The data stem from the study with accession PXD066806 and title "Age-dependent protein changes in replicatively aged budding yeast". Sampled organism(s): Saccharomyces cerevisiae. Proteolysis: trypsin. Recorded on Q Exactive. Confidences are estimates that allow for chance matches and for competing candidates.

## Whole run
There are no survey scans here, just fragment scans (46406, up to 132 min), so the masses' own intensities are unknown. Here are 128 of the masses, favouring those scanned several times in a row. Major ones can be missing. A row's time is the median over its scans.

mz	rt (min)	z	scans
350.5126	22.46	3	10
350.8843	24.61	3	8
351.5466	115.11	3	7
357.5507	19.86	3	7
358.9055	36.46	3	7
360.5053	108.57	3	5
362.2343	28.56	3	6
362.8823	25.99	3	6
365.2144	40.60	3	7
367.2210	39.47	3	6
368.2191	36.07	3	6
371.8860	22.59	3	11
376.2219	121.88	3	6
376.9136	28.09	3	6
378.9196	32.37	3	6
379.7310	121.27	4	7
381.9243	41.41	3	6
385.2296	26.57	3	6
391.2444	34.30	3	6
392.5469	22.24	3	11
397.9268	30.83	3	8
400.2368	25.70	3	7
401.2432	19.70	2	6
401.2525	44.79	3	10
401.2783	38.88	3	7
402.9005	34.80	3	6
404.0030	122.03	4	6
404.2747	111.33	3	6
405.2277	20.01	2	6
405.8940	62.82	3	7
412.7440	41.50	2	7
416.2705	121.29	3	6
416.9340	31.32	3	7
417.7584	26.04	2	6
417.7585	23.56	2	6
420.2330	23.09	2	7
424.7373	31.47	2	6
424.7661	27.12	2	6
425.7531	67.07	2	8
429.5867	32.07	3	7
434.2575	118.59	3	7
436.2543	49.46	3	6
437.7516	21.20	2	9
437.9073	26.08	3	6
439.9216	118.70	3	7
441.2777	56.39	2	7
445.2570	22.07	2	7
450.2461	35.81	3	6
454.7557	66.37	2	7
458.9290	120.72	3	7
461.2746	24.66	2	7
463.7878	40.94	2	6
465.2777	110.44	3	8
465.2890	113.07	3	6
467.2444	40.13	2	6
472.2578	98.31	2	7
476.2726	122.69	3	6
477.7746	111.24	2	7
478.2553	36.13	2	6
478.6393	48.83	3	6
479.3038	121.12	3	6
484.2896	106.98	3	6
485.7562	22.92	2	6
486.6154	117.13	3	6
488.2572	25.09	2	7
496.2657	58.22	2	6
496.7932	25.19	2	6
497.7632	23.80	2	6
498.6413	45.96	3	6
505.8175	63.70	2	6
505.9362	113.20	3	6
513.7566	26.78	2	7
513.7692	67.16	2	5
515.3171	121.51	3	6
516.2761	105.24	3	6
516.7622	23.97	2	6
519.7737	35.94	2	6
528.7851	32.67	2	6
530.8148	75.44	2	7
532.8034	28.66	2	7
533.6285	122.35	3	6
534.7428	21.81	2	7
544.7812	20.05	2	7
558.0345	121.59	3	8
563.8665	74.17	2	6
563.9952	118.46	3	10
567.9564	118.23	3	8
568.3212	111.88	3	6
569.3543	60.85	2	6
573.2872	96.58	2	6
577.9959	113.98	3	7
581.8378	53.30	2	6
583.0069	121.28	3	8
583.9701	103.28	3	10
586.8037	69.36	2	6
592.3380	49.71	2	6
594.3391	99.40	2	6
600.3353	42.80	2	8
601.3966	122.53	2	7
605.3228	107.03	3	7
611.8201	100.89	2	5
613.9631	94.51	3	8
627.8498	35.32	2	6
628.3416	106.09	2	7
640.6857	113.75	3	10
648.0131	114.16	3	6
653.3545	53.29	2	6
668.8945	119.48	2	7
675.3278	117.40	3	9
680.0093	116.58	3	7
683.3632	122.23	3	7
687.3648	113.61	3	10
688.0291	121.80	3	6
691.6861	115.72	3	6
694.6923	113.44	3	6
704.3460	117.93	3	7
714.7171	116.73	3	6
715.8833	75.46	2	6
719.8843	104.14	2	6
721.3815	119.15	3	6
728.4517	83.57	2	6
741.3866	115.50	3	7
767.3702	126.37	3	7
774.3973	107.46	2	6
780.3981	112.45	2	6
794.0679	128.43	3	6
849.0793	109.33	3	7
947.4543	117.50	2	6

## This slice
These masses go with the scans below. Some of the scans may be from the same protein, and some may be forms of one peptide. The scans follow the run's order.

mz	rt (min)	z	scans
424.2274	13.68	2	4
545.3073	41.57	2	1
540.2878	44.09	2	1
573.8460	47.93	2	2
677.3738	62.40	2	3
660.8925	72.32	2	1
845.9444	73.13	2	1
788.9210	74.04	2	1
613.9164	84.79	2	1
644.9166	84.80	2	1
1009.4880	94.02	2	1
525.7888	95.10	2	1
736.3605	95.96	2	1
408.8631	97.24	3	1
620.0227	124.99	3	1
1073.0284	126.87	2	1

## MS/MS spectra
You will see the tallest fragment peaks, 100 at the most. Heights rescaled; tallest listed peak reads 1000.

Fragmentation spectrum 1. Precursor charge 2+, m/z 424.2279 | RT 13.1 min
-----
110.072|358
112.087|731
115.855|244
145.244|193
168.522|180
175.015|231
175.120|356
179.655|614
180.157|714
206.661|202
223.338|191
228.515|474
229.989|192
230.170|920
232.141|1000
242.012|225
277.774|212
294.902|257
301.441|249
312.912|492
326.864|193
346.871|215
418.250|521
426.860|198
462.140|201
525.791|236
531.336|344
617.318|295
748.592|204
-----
Assigned peaks: no ion series assigned
Top hit: no peptide assigned

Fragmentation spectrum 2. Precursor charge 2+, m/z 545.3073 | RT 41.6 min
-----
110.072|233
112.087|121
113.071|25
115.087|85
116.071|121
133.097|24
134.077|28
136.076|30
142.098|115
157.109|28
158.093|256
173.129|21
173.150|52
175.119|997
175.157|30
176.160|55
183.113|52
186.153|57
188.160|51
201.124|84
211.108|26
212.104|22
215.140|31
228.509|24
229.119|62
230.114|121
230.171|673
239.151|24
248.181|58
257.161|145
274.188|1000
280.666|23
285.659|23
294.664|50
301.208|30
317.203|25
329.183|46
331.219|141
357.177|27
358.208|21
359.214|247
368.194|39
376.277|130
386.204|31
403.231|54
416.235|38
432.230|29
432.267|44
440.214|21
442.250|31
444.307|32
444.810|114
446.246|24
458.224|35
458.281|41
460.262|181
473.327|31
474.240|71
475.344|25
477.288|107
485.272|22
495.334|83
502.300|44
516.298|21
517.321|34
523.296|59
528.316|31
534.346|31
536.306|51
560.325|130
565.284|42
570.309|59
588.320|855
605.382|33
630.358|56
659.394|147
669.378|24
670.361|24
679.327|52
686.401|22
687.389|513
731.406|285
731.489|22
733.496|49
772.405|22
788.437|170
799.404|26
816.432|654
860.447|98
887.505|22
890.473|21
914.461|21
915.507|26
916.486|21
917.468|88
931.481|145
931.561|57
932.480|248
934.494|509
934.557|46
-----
Assigned peaks: 274.188: y2; 175.119: y1; 588.320: b3; 230.171: tag ion; 816.432: b5; 687.389: b4; 731.406: y6; 158.093: y1-NH3; 359.214: b1; 460.262: b2; 788.437: a5; 659.394: a4; 257.161: y2-NH3; 331.219: a1; 560.325: a3; 112.087: Imm-R-NH3; 230.114: internal-TQ; 201.124: internal-VE-CO; 229.119: internal-VE; 570.309: b3-H2O; 630.358: y5; 403.231: y3; 536.306: precursor-H2O(2+); 329.183: internal-TQV; 502.300: y4; 432.267: a2; 458.224: internal-TQVE; 386.204: y3-NH3; 442.250: b2-H2O; 157.109: y1-H2O; 357.177: internal-QVE; 915.507: b6; 799.404: b5-NH3; 211.108: internal-VE-H2O; 669.378: b4-H2O; 670.361: b4-NH3; 887.505: a6; 212.104: internal-TQ-H2O; 485.272: y4-NH3
Top hit: (tmt)-ETQVEVR, 99%
Source protein: Coatomer subunit beta' (SEC27, P41811)

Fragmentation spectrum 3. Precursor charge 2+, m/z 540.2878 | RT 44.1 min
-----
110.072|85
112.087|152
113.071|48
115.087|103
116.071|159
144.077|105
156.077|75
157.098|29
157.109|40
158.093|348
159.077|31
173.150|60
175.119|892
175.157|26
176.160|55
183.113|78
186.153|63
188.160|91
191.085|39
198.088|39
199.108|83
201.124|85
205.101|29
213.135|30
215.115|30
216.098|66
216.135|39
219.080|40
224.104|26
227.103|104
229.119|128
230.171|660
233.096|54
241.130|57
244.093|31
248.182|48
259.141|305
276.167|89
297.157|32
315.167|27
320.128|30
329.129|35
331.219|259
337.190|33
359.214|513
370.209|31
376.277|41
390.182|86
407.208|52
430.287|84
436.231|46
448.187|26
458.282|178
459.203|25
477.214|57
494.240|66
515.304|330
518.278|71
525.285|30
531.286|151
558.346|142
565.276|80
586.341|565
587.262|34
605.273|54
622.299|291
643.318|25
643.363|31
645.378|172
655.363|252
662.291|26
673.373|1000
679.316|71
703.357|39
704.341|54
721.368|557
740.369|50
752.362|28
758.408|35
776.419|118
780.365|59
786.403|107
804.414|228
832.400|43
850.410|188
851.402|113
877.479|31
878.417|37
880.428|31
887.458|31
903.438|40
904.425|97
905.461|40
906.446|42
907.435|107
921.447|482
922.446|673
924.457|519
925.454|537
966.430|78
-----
Assigned peaks: 673.373: b5; 175.119: y1; 230.171: tag ion; 586.341: b4; 721.368: y7; 359.214: b1; 158.093: y1-NH3; 515.304: b3; 259.141: y2-NH3; 622.299: y6; 331.219: a1; 655.363: b5-H2O; 804.414: b6; 458.282: b2; 645.378: a5; 112.087: Imm-R-NH3; 531.286: precursor-H2O(2+); 558.346: a4; 776.419: a6; 786.403: b6-H2O; 276.167: y2; 390.182: y3-NH3; 430.287: a2; 565.276: y5; 494.240: y4; 216.098: internal-GAS; 477.214: y4-NH3; 605.273: y6-NH3; 704.341: y7-NH3; 233.096: internal-MT; 407.208: y3; 905.461: b7; 157.109: y1-H2O; 219.080: internal-SM; 198.088: internal-GAS-H2O; 191.085: internal-SM-CO; 703.357: y7-H2O; 159.077: internal-AS; 887.458: b7-H2O; 320.128: internal-SMT; 205.101: internal-MT-CO; 157.098: internal-VG; 315.167: internal-VGAS
Top hit: (tmt)-EVGASMTR, 99%
Source protein: Glutamine--fructose-6-phosphate aminotransferase [isomerizing] (GFA1, P14742)

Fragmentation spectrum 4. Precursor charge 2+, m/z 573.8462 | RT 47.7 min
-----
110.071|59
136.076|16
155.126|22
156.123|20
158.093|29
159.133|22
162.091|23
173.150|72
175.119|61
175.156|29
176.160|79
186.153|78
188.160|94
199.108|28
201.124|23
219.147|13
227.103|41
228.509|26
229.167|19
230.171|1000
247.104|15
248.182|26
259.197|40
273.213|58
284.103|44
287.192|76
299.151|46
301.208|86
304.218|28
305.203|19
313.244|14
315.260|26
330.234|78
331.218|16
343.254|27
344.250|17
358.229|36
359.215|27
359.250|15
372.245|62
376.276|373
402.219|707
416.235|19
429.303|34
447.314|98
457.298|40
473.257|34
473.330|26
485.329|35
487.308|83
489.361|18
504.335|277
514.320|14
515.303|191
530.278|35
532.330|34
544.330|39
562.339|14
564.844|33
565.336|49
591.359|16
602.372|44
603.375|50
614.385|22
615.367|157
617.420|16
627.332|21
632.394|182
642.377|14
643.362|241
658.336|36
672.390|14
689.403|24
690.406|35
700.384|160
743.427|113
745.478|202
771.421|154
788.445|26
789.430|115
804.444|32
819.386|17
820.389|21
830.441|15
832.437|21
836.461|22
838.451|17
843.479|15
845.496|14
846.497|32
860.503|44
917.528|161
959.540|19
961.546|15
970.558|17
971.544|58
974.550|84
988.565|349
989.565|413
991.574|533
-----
Assigned peaks: 230.171: tag ion; 402.219: b2; 376.276: y1; 504.335: y3; 643.362: b4; 745.478: y5; 515.303: b3; 632.394: y4; 700.384: b5; 615.367: y4-NH3; 771.421: b6; 743.427: a6; 447.314: y2; 487.308: a3; 287.192: b1; 565.336: precursor-NH3(2+); 860.503: y6; 259.197: a1; 429.303: y2-H2O; 564.844: precursor-H2O(2+); 614.385: y4-H2O; 843.479: y6-NH3; 359.250: y1-NH3; 672.390: a5
Top hit: (tmt)-GDIQGAK(tmt), 99%
Source protein: Coatomer subunit beta' (SEC27, P41811)

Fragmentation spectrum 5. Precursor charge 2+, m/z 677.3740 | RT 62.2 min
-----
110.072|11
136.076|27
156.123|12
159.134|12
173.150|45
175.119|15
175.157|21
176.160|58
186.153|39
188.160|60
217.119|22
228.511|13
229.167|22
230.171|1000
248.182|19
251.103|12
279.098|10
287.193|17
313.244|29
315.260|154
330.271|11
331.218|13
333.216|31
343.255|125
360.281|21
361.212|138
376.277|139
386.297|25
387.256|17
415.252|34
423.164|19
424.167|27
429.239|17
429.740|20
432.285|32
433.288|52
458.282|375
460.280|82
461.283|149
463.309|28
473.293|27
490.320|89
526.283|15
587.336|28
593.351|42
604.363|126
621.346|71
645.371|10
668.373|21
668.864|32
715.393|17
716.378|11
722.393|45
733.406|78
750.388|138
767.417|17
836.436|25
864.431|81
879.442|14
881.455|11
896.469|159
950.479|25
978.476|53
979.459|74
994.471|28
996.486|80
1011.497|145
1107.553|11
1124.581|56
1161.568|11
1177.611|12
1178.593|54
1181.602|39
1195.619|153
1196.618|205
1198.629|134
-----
Assigned peaks: 230.171: tag ion; 458.282: b2; 896.469: y5; 315.260: a1; 1011.497: y6; 376.277: y1; 750.388: b4; 604.363: y3; 343.255: b1; 490.320: y2; 864.431: b5; 733.406: y4; 621.346: b3; 978.476: b6; 722.393: a4; 593.351: a3; 668.864: precursor-NH3(2+); 587.336: y3-NH3; 994.471: y6-NH3; 136.076: Imm-Y; 473.293: y2-NH3; 950.479: a6; 836.436: a5; 668.373: precursor-H2O(2+); 715.393: y4-H2O; 879.442: y5-NH3; 716.378: y4-NH3
Top hit: (tmt)-IDYENNK(tmt), 99%
Source protein: Glutamine--fructose-6-phosphate aminotransferase [isomerizing] (GFA1, P14742)

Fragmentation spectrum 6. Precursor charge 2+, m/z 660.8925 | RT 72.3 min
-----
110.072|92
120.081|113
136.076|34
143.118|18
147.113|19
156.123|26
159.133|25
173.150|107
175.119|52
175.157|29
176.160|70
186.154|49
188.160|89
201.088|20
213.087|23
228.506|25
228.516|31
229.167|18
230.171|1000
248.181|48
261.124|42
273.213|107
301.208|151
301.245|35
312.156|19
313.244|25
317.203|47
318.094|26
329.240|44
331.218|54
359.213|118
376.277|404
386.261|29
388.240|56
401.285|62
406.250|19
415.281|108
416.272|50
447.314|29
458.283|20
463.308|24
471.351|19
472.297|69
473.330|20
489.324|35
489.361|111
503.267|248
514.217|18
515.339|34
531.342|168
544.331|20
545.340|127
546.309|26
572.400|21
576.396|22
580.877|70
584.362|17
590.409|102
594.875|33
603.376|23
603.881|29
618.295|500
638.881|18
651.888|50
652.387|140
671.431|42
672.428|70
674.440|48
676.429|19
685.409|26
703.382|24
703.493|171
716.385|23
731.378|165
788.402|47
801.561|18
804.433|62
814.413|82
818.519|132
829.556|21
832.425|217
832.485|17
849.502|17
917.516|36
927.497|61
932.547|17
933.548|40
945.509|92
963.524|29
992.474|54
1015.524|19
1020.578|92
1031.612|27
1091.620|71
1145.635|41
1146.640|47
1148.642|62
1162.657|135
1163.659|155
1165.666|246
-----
Assigned peaks: 230.171: tag ion; 618.295: b4; 376.277: y1; 503.267: b3; 832.425: b6; 703.493: y4; 731.378: b5; 301.208: b1; 818.519: y5; 489.361: y2; 273.213: a1; 590.409: y3; 1020.578: y7; 945.509: b7; 814.413: b6-H2O; 804.433: a6; 927.497: b7-H2O; 388.240: b2; 651.888: precursor-H2O(2+); 933.548: y6; 917.516: a7; 318.094: internal-SDD; 703.382: a5; 572.400: y3-H2O; 471.351: y2-H2O
Top hit: (tmt)-ASDDLTIK(tmt), 99%
Source protein: Coatomer subunit beta' (SEC27, P41811)

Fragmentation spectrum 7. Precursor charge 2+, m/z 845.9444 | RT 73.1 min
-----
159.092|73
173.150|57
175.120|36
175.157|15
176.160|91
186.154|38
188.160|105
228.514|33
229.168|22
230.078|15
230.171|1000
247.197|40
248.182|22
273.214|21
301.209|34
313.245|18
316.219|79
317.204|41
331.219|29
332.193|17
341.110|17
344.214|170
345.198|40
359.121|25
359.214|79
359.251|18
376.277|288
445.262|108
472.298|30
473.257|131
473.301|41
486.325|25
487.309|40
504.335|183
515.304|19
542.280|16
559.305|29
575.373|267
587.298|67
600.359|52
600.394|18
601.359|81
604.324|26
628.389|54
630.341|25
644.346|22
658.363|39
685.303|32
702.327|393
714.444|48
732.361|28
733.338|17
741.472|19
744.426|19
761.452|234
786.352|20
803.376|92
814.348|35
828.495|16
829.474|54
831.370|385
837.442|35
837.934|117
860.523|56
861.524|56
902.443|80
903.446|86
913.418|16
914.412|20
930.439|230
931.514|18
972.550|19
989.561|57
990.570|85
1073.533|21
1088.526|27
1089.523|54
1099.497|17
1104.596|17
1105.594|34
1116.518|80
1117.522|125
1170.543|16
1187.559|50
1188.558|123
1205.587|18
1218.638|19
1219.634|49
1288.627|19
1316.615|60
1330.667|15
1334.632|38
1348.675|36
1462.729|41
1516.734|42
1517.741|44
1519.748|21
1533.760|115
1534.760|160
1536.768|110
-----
Assigned peaks: 230.171: tag ion; 702.327: b4; 831.370: b5; 376.277: y1; 575.373: y3; 761.452: y4; 930.439: b6; 504.335: y2; 344.214: b1; 473.257: b2; 445.262: a2; 803.376: a5; 903.446: a6 iso1; 902.443: a6; 1116.518: b7; 316.219: a1; 159.092: Imm-W; 587.298: b3; 989.561: y6; 861.524: y5 iso1; 860.523: y5; 1187.559: b8; 487.309: y2-NH3; 814.348: b5-NH3; 685.303: b4-NH3; 559.305: a3; 1088.526: a7; 359.121: internal-END; 486.325: y2-H2O; 744.426: y4-NH3; 1218.638: y8; 359.251: y1-NH3; 341.110: internal-END-H2O; 1099.497: b7-NH3; 1104.596: y7; 913.418: b6-NH3; 230.078: internal-ND
Top hit: (tmt)-NENDEVWAQK(tmt), 99%
Source protein: Glutamine--fructose-6-phosphate aminotransferase [isomerizing] (GFA1, P14742)

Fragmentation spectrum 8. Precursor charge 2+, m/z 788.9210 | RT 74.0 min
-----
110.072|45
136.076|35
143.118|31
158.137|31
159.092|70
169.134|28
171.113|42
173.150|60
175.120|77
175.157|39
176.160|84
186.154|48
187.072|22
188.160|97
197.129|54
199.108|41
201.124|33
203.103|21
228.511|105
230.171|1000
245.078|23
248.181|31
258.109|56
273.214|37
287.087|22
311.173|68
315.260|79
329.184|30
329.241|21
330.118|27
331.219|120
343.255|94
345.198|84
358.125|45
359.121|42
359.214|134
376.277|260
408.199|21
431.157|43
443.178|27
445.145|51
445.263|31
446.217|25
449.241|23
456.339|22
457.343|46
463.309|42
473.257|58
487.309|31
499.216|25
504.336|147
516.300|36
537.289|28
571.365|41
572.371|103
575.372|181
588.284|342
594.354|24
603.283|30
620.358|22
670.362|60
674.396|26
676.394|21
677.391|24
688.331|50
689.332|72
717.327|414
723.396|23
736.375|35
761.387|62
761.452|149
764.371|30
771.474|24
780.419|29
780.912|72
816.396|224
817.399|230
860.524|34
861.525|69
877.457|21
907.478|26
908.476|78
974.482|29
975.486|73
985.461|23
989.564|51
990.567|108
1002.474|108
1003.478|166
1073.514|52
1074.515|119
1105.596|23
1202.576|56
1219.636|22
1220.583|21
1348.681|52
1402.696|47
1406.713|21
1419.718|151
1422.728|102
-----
Compared with scan 7, this peptide measures about 114.05 Da lighter. The peaks in common include scan 7's y1, y2, y3, y4, y5 and y6. Shifted by that mass: scan 7's b2 to 359.214 (b1 here), b3 to 473.257 (b2 here), b4 to 588.284 (b3 here), b5 to 717.327 (b4 here), b6 to 816.396 (b5 here).
Assigned peaks: 230.171: tag ion; 717.327: b4; 588.284: b3; 376.277: y1; 817.399: b5 iso1; 816.396: b5; 575.372: y3; 761.452: y4; 504.336: y2; 359.214: b1; 331.219: a1; 1002.474: b6; 689.332: a4; 159.092: Imm-W; 473.257: b2; 1073.514: b7; 989.564: y6; 359.121: internal-NDE; 860.524: y5; 445.263: a2; 487.309: y2-NH3; 974.482: a6
Top hit: (tmt)-ENDEVWAQK(tmt), 99%
Source protein: Glutamine--fructose-6-phosphate aminotransferase [isomerizing] (GFA1, P14742)

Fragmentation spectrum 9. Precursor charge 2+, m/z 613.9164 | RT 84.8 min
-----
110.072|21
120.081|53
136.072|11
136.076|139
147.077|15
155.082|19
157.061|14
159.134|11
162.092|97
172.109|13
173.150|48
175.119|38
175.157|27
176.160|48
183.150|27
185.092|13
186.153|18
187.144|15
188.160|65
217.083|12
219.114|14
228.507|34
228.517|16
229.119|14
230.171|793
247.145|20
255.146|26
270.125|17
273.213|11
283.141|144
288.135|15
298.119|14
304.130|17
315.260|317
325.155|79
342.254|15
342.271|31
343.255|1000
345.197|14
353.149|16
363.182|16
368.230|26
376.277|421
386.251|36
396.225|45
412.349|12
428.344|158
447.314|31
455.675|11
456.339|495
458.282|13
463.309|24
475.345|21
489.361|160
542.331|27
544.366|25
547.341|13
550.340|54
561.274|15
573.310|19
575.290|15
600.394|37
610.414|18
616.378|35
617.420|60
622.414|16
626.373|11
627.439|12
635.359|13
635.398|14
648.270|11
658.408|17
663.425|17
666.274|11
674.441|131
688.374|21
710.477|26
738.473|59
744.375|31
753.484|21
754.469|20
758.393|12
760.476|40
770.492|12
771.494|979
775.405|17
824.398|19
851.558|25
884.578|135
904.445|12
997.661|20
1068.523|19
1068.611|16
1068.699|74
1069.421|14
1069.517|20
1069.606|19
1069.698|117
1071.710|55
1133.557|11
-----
Assigned peaks: 343.255: b1; 771.494: y5; 230.171: tag ion; 456.339: b2; 376.277: y1; 315.260: a1; 489.361: y2; 428.344: a2; 283.141: internal-PGQ; 884.578: y6; 674.441: y4; 617.420: y3; 738.473: b5; 396.225: internal-IPGQ; 600.394: y3-NH3; 386.251: y5(2+); 710.477: a5; 851.558: b6; 754.469: y5-NH3; 155.082: internal-PG; 610.414: b4
Top hit: (tmt)-LIPGQIK(tmt), 90%
Source protein: Glutamine--fructose-6-phosphate aminotransferase [isomerizing] (GFA1, P14742)

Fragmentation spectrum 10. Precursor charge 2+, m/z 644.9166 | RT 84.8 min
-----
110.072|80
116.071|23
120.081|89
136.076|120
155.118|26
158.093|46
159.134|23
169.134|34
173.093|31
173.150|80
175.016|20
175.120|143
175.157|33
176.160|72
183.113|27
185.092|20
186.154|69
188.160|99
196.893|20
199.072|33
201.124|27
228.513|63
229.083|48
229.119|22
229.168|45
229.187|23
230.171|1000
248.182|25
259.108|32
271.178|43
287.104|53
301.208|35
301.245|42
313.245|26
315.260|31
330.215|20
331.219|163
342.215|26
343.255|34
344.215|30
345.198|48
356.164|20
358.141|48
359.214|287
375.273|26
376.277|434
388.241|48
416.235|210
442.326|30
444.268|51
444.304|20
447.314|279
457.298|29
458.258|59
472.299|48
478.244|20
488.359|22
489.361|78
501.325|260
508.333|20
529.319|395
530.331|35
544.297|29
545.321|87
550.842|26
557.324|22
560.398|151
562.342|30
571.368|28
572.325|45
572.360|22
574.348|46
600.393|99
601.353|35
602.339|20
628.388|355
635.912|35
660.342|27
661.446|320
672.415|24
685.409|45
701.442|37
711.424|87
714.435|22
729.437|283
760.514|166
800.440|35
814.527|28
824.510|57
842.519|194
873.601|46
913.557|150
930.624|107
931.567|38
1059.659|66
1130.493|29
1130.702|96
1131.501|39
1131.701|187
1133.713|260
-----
Assigned peaks: 230.171: tag ion; 376.277: y1; 529.319: b3; 628.388: b4; 661.446: y4; 359.214: b1; 729.437: b5; 447.314: y2; 501.325: a3; 416.235: b2; 842.519: b6; 760.514: y5; 331.219: a1; 560.398: y3; 913.557: b7; 930.624: y7; 600.393: a4; 711.424: b5-H2O; 824.510: b6-H2O; 388.241: a2; 873.601: y6; 701.442: a5; 635.912: precursor-H2O(2+); 457.298: y7-NH3(2+); 814.527: a6; 183.113: internal-VT-H2O; 201.124: internal-VT
Top hit: (tmt)-EGLVTLAK(tmt), 99%
Source protein: Coatomer subunit beta' (SEC27, P41811)

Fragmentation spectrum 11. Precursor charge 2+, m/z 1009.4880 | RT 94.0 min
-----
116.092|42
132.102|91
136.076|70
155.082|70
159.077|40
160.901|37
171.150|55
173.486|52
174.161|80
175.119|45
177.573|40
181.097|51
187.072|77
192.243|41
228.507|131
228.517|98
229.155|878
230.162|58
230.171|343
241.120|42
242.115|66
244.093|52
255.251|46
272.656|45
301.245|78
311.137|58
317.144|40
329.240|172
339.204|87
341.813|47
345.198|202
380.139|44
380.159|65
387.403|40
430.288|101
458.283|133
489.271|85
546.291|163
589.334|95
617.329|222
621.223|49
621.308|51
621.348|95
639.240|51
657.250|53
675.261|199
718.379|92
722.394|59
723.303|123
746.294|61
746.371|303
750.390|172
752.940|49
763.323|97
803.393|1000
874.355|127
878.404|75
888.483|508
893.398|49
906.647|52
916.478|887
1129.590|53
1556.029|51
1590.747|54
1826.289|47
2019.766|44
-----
Assigned peaks: 803.393: b6; 916.478: b7; 229.155: y2; 888.483: a7; 230.171: tag ion; 746.371: b5; 617.329: b4; 329.240: b1; 546.291: b3; 589.334: a4; 718.379: a5; 132.102: y1; 339.204: y3-H2O; 489.271: b2; 301.245: a1; 187.072: internal-EG; 155.082: internal-PG; 242.115: internal-PGS; 244.093: internal-GDA; 159.077: internal-EG-CO
Top hit: (tmt)-VC(cam)GAEGLPGSSSSGDAQPL, 99%
Source protein: Coatomer subunit beta' (SEC27, P41811)

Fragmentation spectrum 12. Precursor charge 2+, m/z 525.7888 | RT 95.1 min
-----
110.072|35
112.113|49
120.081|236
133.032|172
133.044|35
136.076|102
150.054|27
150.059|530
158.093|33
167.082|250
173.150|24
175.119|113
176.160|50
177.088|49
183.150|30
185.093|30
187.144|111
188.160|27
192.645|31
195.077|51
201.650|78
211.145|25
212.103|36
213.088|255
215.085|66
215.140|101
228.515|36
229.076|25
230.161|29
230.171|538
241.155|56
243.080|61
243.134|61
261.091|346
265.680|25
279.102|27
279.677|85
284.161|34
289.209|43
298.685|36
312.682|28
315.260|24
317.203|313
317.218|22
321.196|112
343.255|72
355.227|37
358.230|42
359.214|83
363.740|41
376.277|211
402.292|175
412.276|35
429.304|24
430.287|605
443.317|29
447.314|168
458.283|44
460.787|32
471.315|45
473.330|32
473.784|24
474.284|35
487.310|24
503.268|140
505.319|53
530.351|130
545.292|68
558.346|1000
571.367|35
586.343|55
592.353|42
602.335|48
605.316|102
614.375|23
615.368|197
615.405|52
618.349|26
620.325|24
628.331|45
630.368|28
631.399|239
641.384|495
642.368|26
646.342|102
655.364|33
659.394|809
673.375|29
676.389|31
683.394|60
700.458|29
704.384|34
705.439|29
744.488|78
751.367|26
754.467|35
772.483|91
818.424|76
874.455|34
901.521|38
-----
Assigned peaks: 558.346: b3; 659.394: b4; 430.287: b2; 230.171: tag ion; 150.059: y1; 641.384: b4-H2O; 261.091: y2-H2O; 317.203: b1; 631.399: a4; 402.292: a2; 530.351: a3; 187.144: internal-TL-CO; 215.140: internal-TL; 772.483: b5; 744.488: a5; 243.134: internal-LE; 289.209: a1; 901.521: b6; 412.276: b2-H2O; 754.467: b5-H2O; 279.102: y2; 642.368: b4-NH3
Top hit: (tmt)-SIQTLEM, 98%
Source protein: Glutamine--fructose-6-phosphate aminotransferase [isomerizing] (GFA1, P14742)

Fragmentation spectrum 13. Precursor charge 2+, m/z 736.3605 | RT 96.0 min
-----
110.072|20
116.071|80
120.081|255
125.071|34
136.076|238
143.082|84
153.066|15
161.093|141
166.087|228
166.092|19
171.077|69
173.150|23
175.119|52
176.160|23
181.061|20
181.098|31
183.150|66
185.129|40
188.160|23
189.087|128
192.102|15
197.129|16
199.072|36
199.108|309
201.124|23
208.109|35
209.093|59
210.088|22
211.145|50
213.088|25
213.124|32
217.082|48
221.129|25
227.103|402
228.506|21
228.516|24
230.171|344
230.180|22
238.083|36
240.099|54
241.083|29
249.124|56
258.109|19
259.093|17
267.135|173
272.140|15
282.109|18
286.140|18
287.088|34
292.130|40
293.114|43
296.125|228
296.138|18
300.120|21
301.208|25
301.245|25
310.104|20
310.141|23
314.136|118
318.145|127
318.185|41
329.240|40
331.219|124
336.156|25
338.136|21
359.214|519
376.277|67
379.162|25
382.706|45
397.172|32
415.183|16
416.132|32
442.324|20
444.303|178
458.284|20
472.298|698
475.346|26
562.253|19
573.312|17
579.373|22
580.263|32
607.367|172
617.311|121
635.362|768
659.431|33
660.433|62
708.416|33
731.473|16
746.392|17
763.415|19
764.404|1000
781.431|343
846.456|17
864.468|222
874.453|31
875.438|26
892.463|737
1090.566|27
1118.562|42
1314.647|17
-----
Assigned peaks: 764.404: b4; 635.362: b3; 892.463: b5; 472.298: b2; 359.214: b1; 227.103: internal-PE; 230.171: tag ion; 199.108: internal-PE-CO; 120.081: Imm-F; 136.076: Imm-Y; 166.087: y1; 296.125: internal-PES-H2O; 864.468: a5; 444.303: a2; 267.135: y2; 607.367: a3; 161.093: internal-ST-CO; 189.087: internal-ST; 331.219: a1; 314.136: internal-PES; 171.077: internal-ST-H2O; 209.093: internal-PE-H2O; 249.124: y2-H2O; 240.099: internal-EQ-H2O; 217.082: internal-ES; 293.114: internal-YE; 1118.562: b7; 199.072: internal-ES-H2O; 580.263: y5; 874.453: b5-H2O; 1090.566: a7; 875.438: b5-NH3; 336.156: y3-H2O; 258.109: internal-EQ; 562.253: y5-H2O; 746.392: b4-H2O; 415.183: internal-PEST
Top hit: (tmt)-EIYEQPESTF, 99%
Source protein: Glutamine--fructose-6-phosphate aminotransferase [isomerizing] (GFA1, P14742)

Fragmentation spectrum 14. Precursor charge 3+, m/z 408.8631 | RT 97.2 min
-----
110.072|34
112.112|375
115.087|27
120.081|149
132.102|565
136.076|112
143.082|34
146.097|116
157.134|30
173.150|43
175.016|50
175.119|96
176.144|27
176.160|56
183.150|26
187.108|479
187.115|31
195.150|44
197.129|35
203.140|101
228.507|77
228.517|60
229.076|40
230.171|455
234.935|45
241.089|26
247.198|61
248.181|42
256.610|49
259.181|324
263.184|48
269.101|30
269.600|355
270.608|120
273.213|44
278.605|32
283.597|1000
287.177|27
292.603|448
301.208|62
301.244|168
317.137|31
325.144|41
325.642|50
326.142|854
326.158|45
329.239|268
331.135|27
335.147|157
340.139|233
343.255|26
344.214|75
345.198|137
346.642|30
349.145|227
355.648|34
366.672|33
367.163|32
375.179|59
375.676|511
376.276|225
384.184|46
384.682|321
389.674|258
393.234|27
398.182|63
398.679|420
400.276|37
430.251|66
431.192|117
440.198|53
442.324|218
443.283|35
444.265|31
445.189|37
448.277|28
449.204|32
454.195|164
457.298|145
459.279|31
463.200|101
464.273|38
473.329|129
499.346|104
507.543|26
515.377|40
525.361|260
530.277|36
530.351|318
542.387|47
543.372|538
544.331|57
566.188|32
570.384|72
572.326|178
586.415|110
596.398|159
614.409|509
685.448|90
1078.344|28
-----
Assigned peaks: no ion series assigned
Top hit: unassigned

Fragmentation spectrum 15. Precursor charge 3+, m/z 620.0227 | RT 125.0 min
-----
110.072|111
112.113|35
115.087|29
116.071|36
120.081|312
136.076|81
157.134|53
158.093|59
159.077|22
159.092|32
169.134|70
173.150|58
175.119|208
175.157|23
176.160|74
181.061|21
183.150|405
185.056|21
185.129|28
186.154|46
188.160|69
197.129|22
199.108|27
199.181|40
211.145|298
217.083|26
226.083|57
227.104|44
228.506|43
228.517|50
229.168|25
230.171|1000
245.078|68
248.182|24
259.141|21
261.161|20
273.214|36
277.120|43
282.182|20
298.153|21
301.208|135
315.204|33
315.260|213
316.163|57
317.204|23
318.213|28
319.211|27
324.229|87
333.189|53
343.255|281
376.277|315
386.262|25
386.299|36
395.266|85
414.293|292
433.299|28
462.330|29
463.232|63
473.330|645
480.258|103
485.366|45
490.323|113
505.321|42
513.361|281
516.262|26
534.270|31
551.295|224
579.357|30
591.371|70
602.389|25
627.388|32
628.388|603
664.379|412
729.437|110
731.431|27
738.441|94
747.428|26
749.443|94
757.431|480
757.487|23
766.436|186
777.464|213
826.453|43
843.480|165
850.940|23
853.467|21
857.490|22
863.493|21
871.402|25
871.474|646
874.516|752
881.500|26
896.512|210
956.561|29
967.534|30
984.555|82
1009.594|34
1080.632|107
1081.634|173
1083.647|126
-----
Assigned peaks: 230.171: tag ion; 874.516: y8; 871.474: b6; 628.388: b4; 757.431: b5; 664.379: y6; 183.150: internal-LP-CO; 120.081: Imm-F; 211.145: internal-LP; 414.293: b2; 513.361: b3; 551.295: y5; 777.464: y7; 175.119: y1; 843.480: a6; 301.208: b1; 729.437: a5; 480.258: y4; 324.229: internal-LPI; 395.266: internal-PIIA; 984.555: b7; 245.078: internal-DE; 463.232: y4-NH3; 158.093: y1-NH3; 316.163: y3-NH3; 333.189: y3; 157.134: internal-IA-CO; 485.366: a3; 273.214: a1; 386.299: a2; 534.270: y5-NH3; 967.534: b7-NH3; 956.561: a7; 185.129: internal-IA; 217.083: internal-DE-CO; 159.077: internal-GT; 857.490: y8-NH3; 853.467: b6-H2O; 259.141: y2-NH3
Top hit: (tmt)-ALVDENLPIIAFGTR, 99%
Source protein: Glutamine--fructose-6-phosphate aminotransferase [isomerizing] (GFA1, P14742)

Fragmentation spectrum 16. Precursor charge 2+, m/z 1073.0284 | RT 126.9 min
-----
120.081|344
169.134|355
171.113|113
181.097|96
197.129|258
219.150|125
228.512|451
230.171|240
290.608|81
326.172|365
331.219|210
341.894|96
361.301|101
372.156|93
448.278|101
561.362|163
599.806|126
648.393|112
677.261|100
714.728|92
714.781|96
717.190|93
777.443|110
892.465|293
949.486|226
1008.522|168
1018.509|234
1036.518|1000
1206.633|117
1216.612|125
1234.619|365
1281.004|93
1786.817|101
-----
Assigned peaks: 1036.518: b8; 1234.619: b10; 326.172: internal-PVE; 169.134: internal-PV-CO; 120.081: Imm-F; 892.465: b6; 197.129: internal-PV; 230.171: tag ion; 1018.509: b8-H2O; 949.486: b7; 1008.522: a8; 561.362: b3; 1216.612: b10-H2O; 648.393: b4; 777.443: b5; 448.278: b2
Top hit: (tmt)-AFLSEDGSPTPVEFFVSS, 90%
Source protein: Glutamine--fructose-6-phosphate aminotransferase [isomerizing] (GFA1, P14742)

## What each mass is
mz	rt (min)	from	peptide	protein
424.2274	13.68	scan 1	unassigned	-
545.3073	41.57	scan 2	(tmt)-ETQVEVR	SEC27
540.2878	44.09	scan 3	(tmt)-EVGASMTR	GFA1
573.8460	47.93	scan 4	(tmt)-GDIQGAK(tmt)	SEC27
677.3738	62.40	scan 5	(tmt)-IDYENNK(tmt)	GFA1
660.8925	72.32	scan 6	(tmt)-ASDDLTIK(tmt)	SEC27
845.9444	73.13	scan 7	(tmt)-NENDEVWAQK(tmt)	GFA1
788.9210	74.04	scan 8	(tmt)-ENDEVWAQK(tmt)	GFA1
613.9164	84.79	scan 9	(tmt)-LIPGQIK(tmt)	GFA1
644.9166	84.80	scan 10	(tmt)-EGLVTLAK(tmt)	SEC27
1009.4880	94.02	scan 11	(tmt)-VC(cam)GAEGLPGSSSSGDAQPL	SEC27
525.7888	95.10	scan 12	(tmt)-SIQTLEM	GFA1
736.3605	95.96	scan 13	(tmt)-EIYEQPESTF	GFA1
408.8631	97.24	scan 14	unassigned	-
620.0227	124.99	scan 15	(tmt)-ALVDENLPIIAFGTR	GFA1
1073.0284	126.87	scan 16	(tmt)-AFLSEDGSPTPVEFFVSS	GFA1

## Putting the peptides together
- Scans 2, 4, 6, 10 and 11: 5 peptides of Coatomer subunit beta' (SEC27, P41811). These scans cover residues 43-49, 204-211, 724-731, 750-756 and 805-823 of its 889 residues.
- Scans 3, 5, 7, 8, 9, 12, 13, 15 and 16: 9 peptides of Glutamine--fructose-6-phosphate aminotransferase [isomerizing] (GFA1, P14742). These scans cover residues 275-292, 328-342, 359-368, 375-381, 543-549, 613-627 and 653-662 of its 717 residues.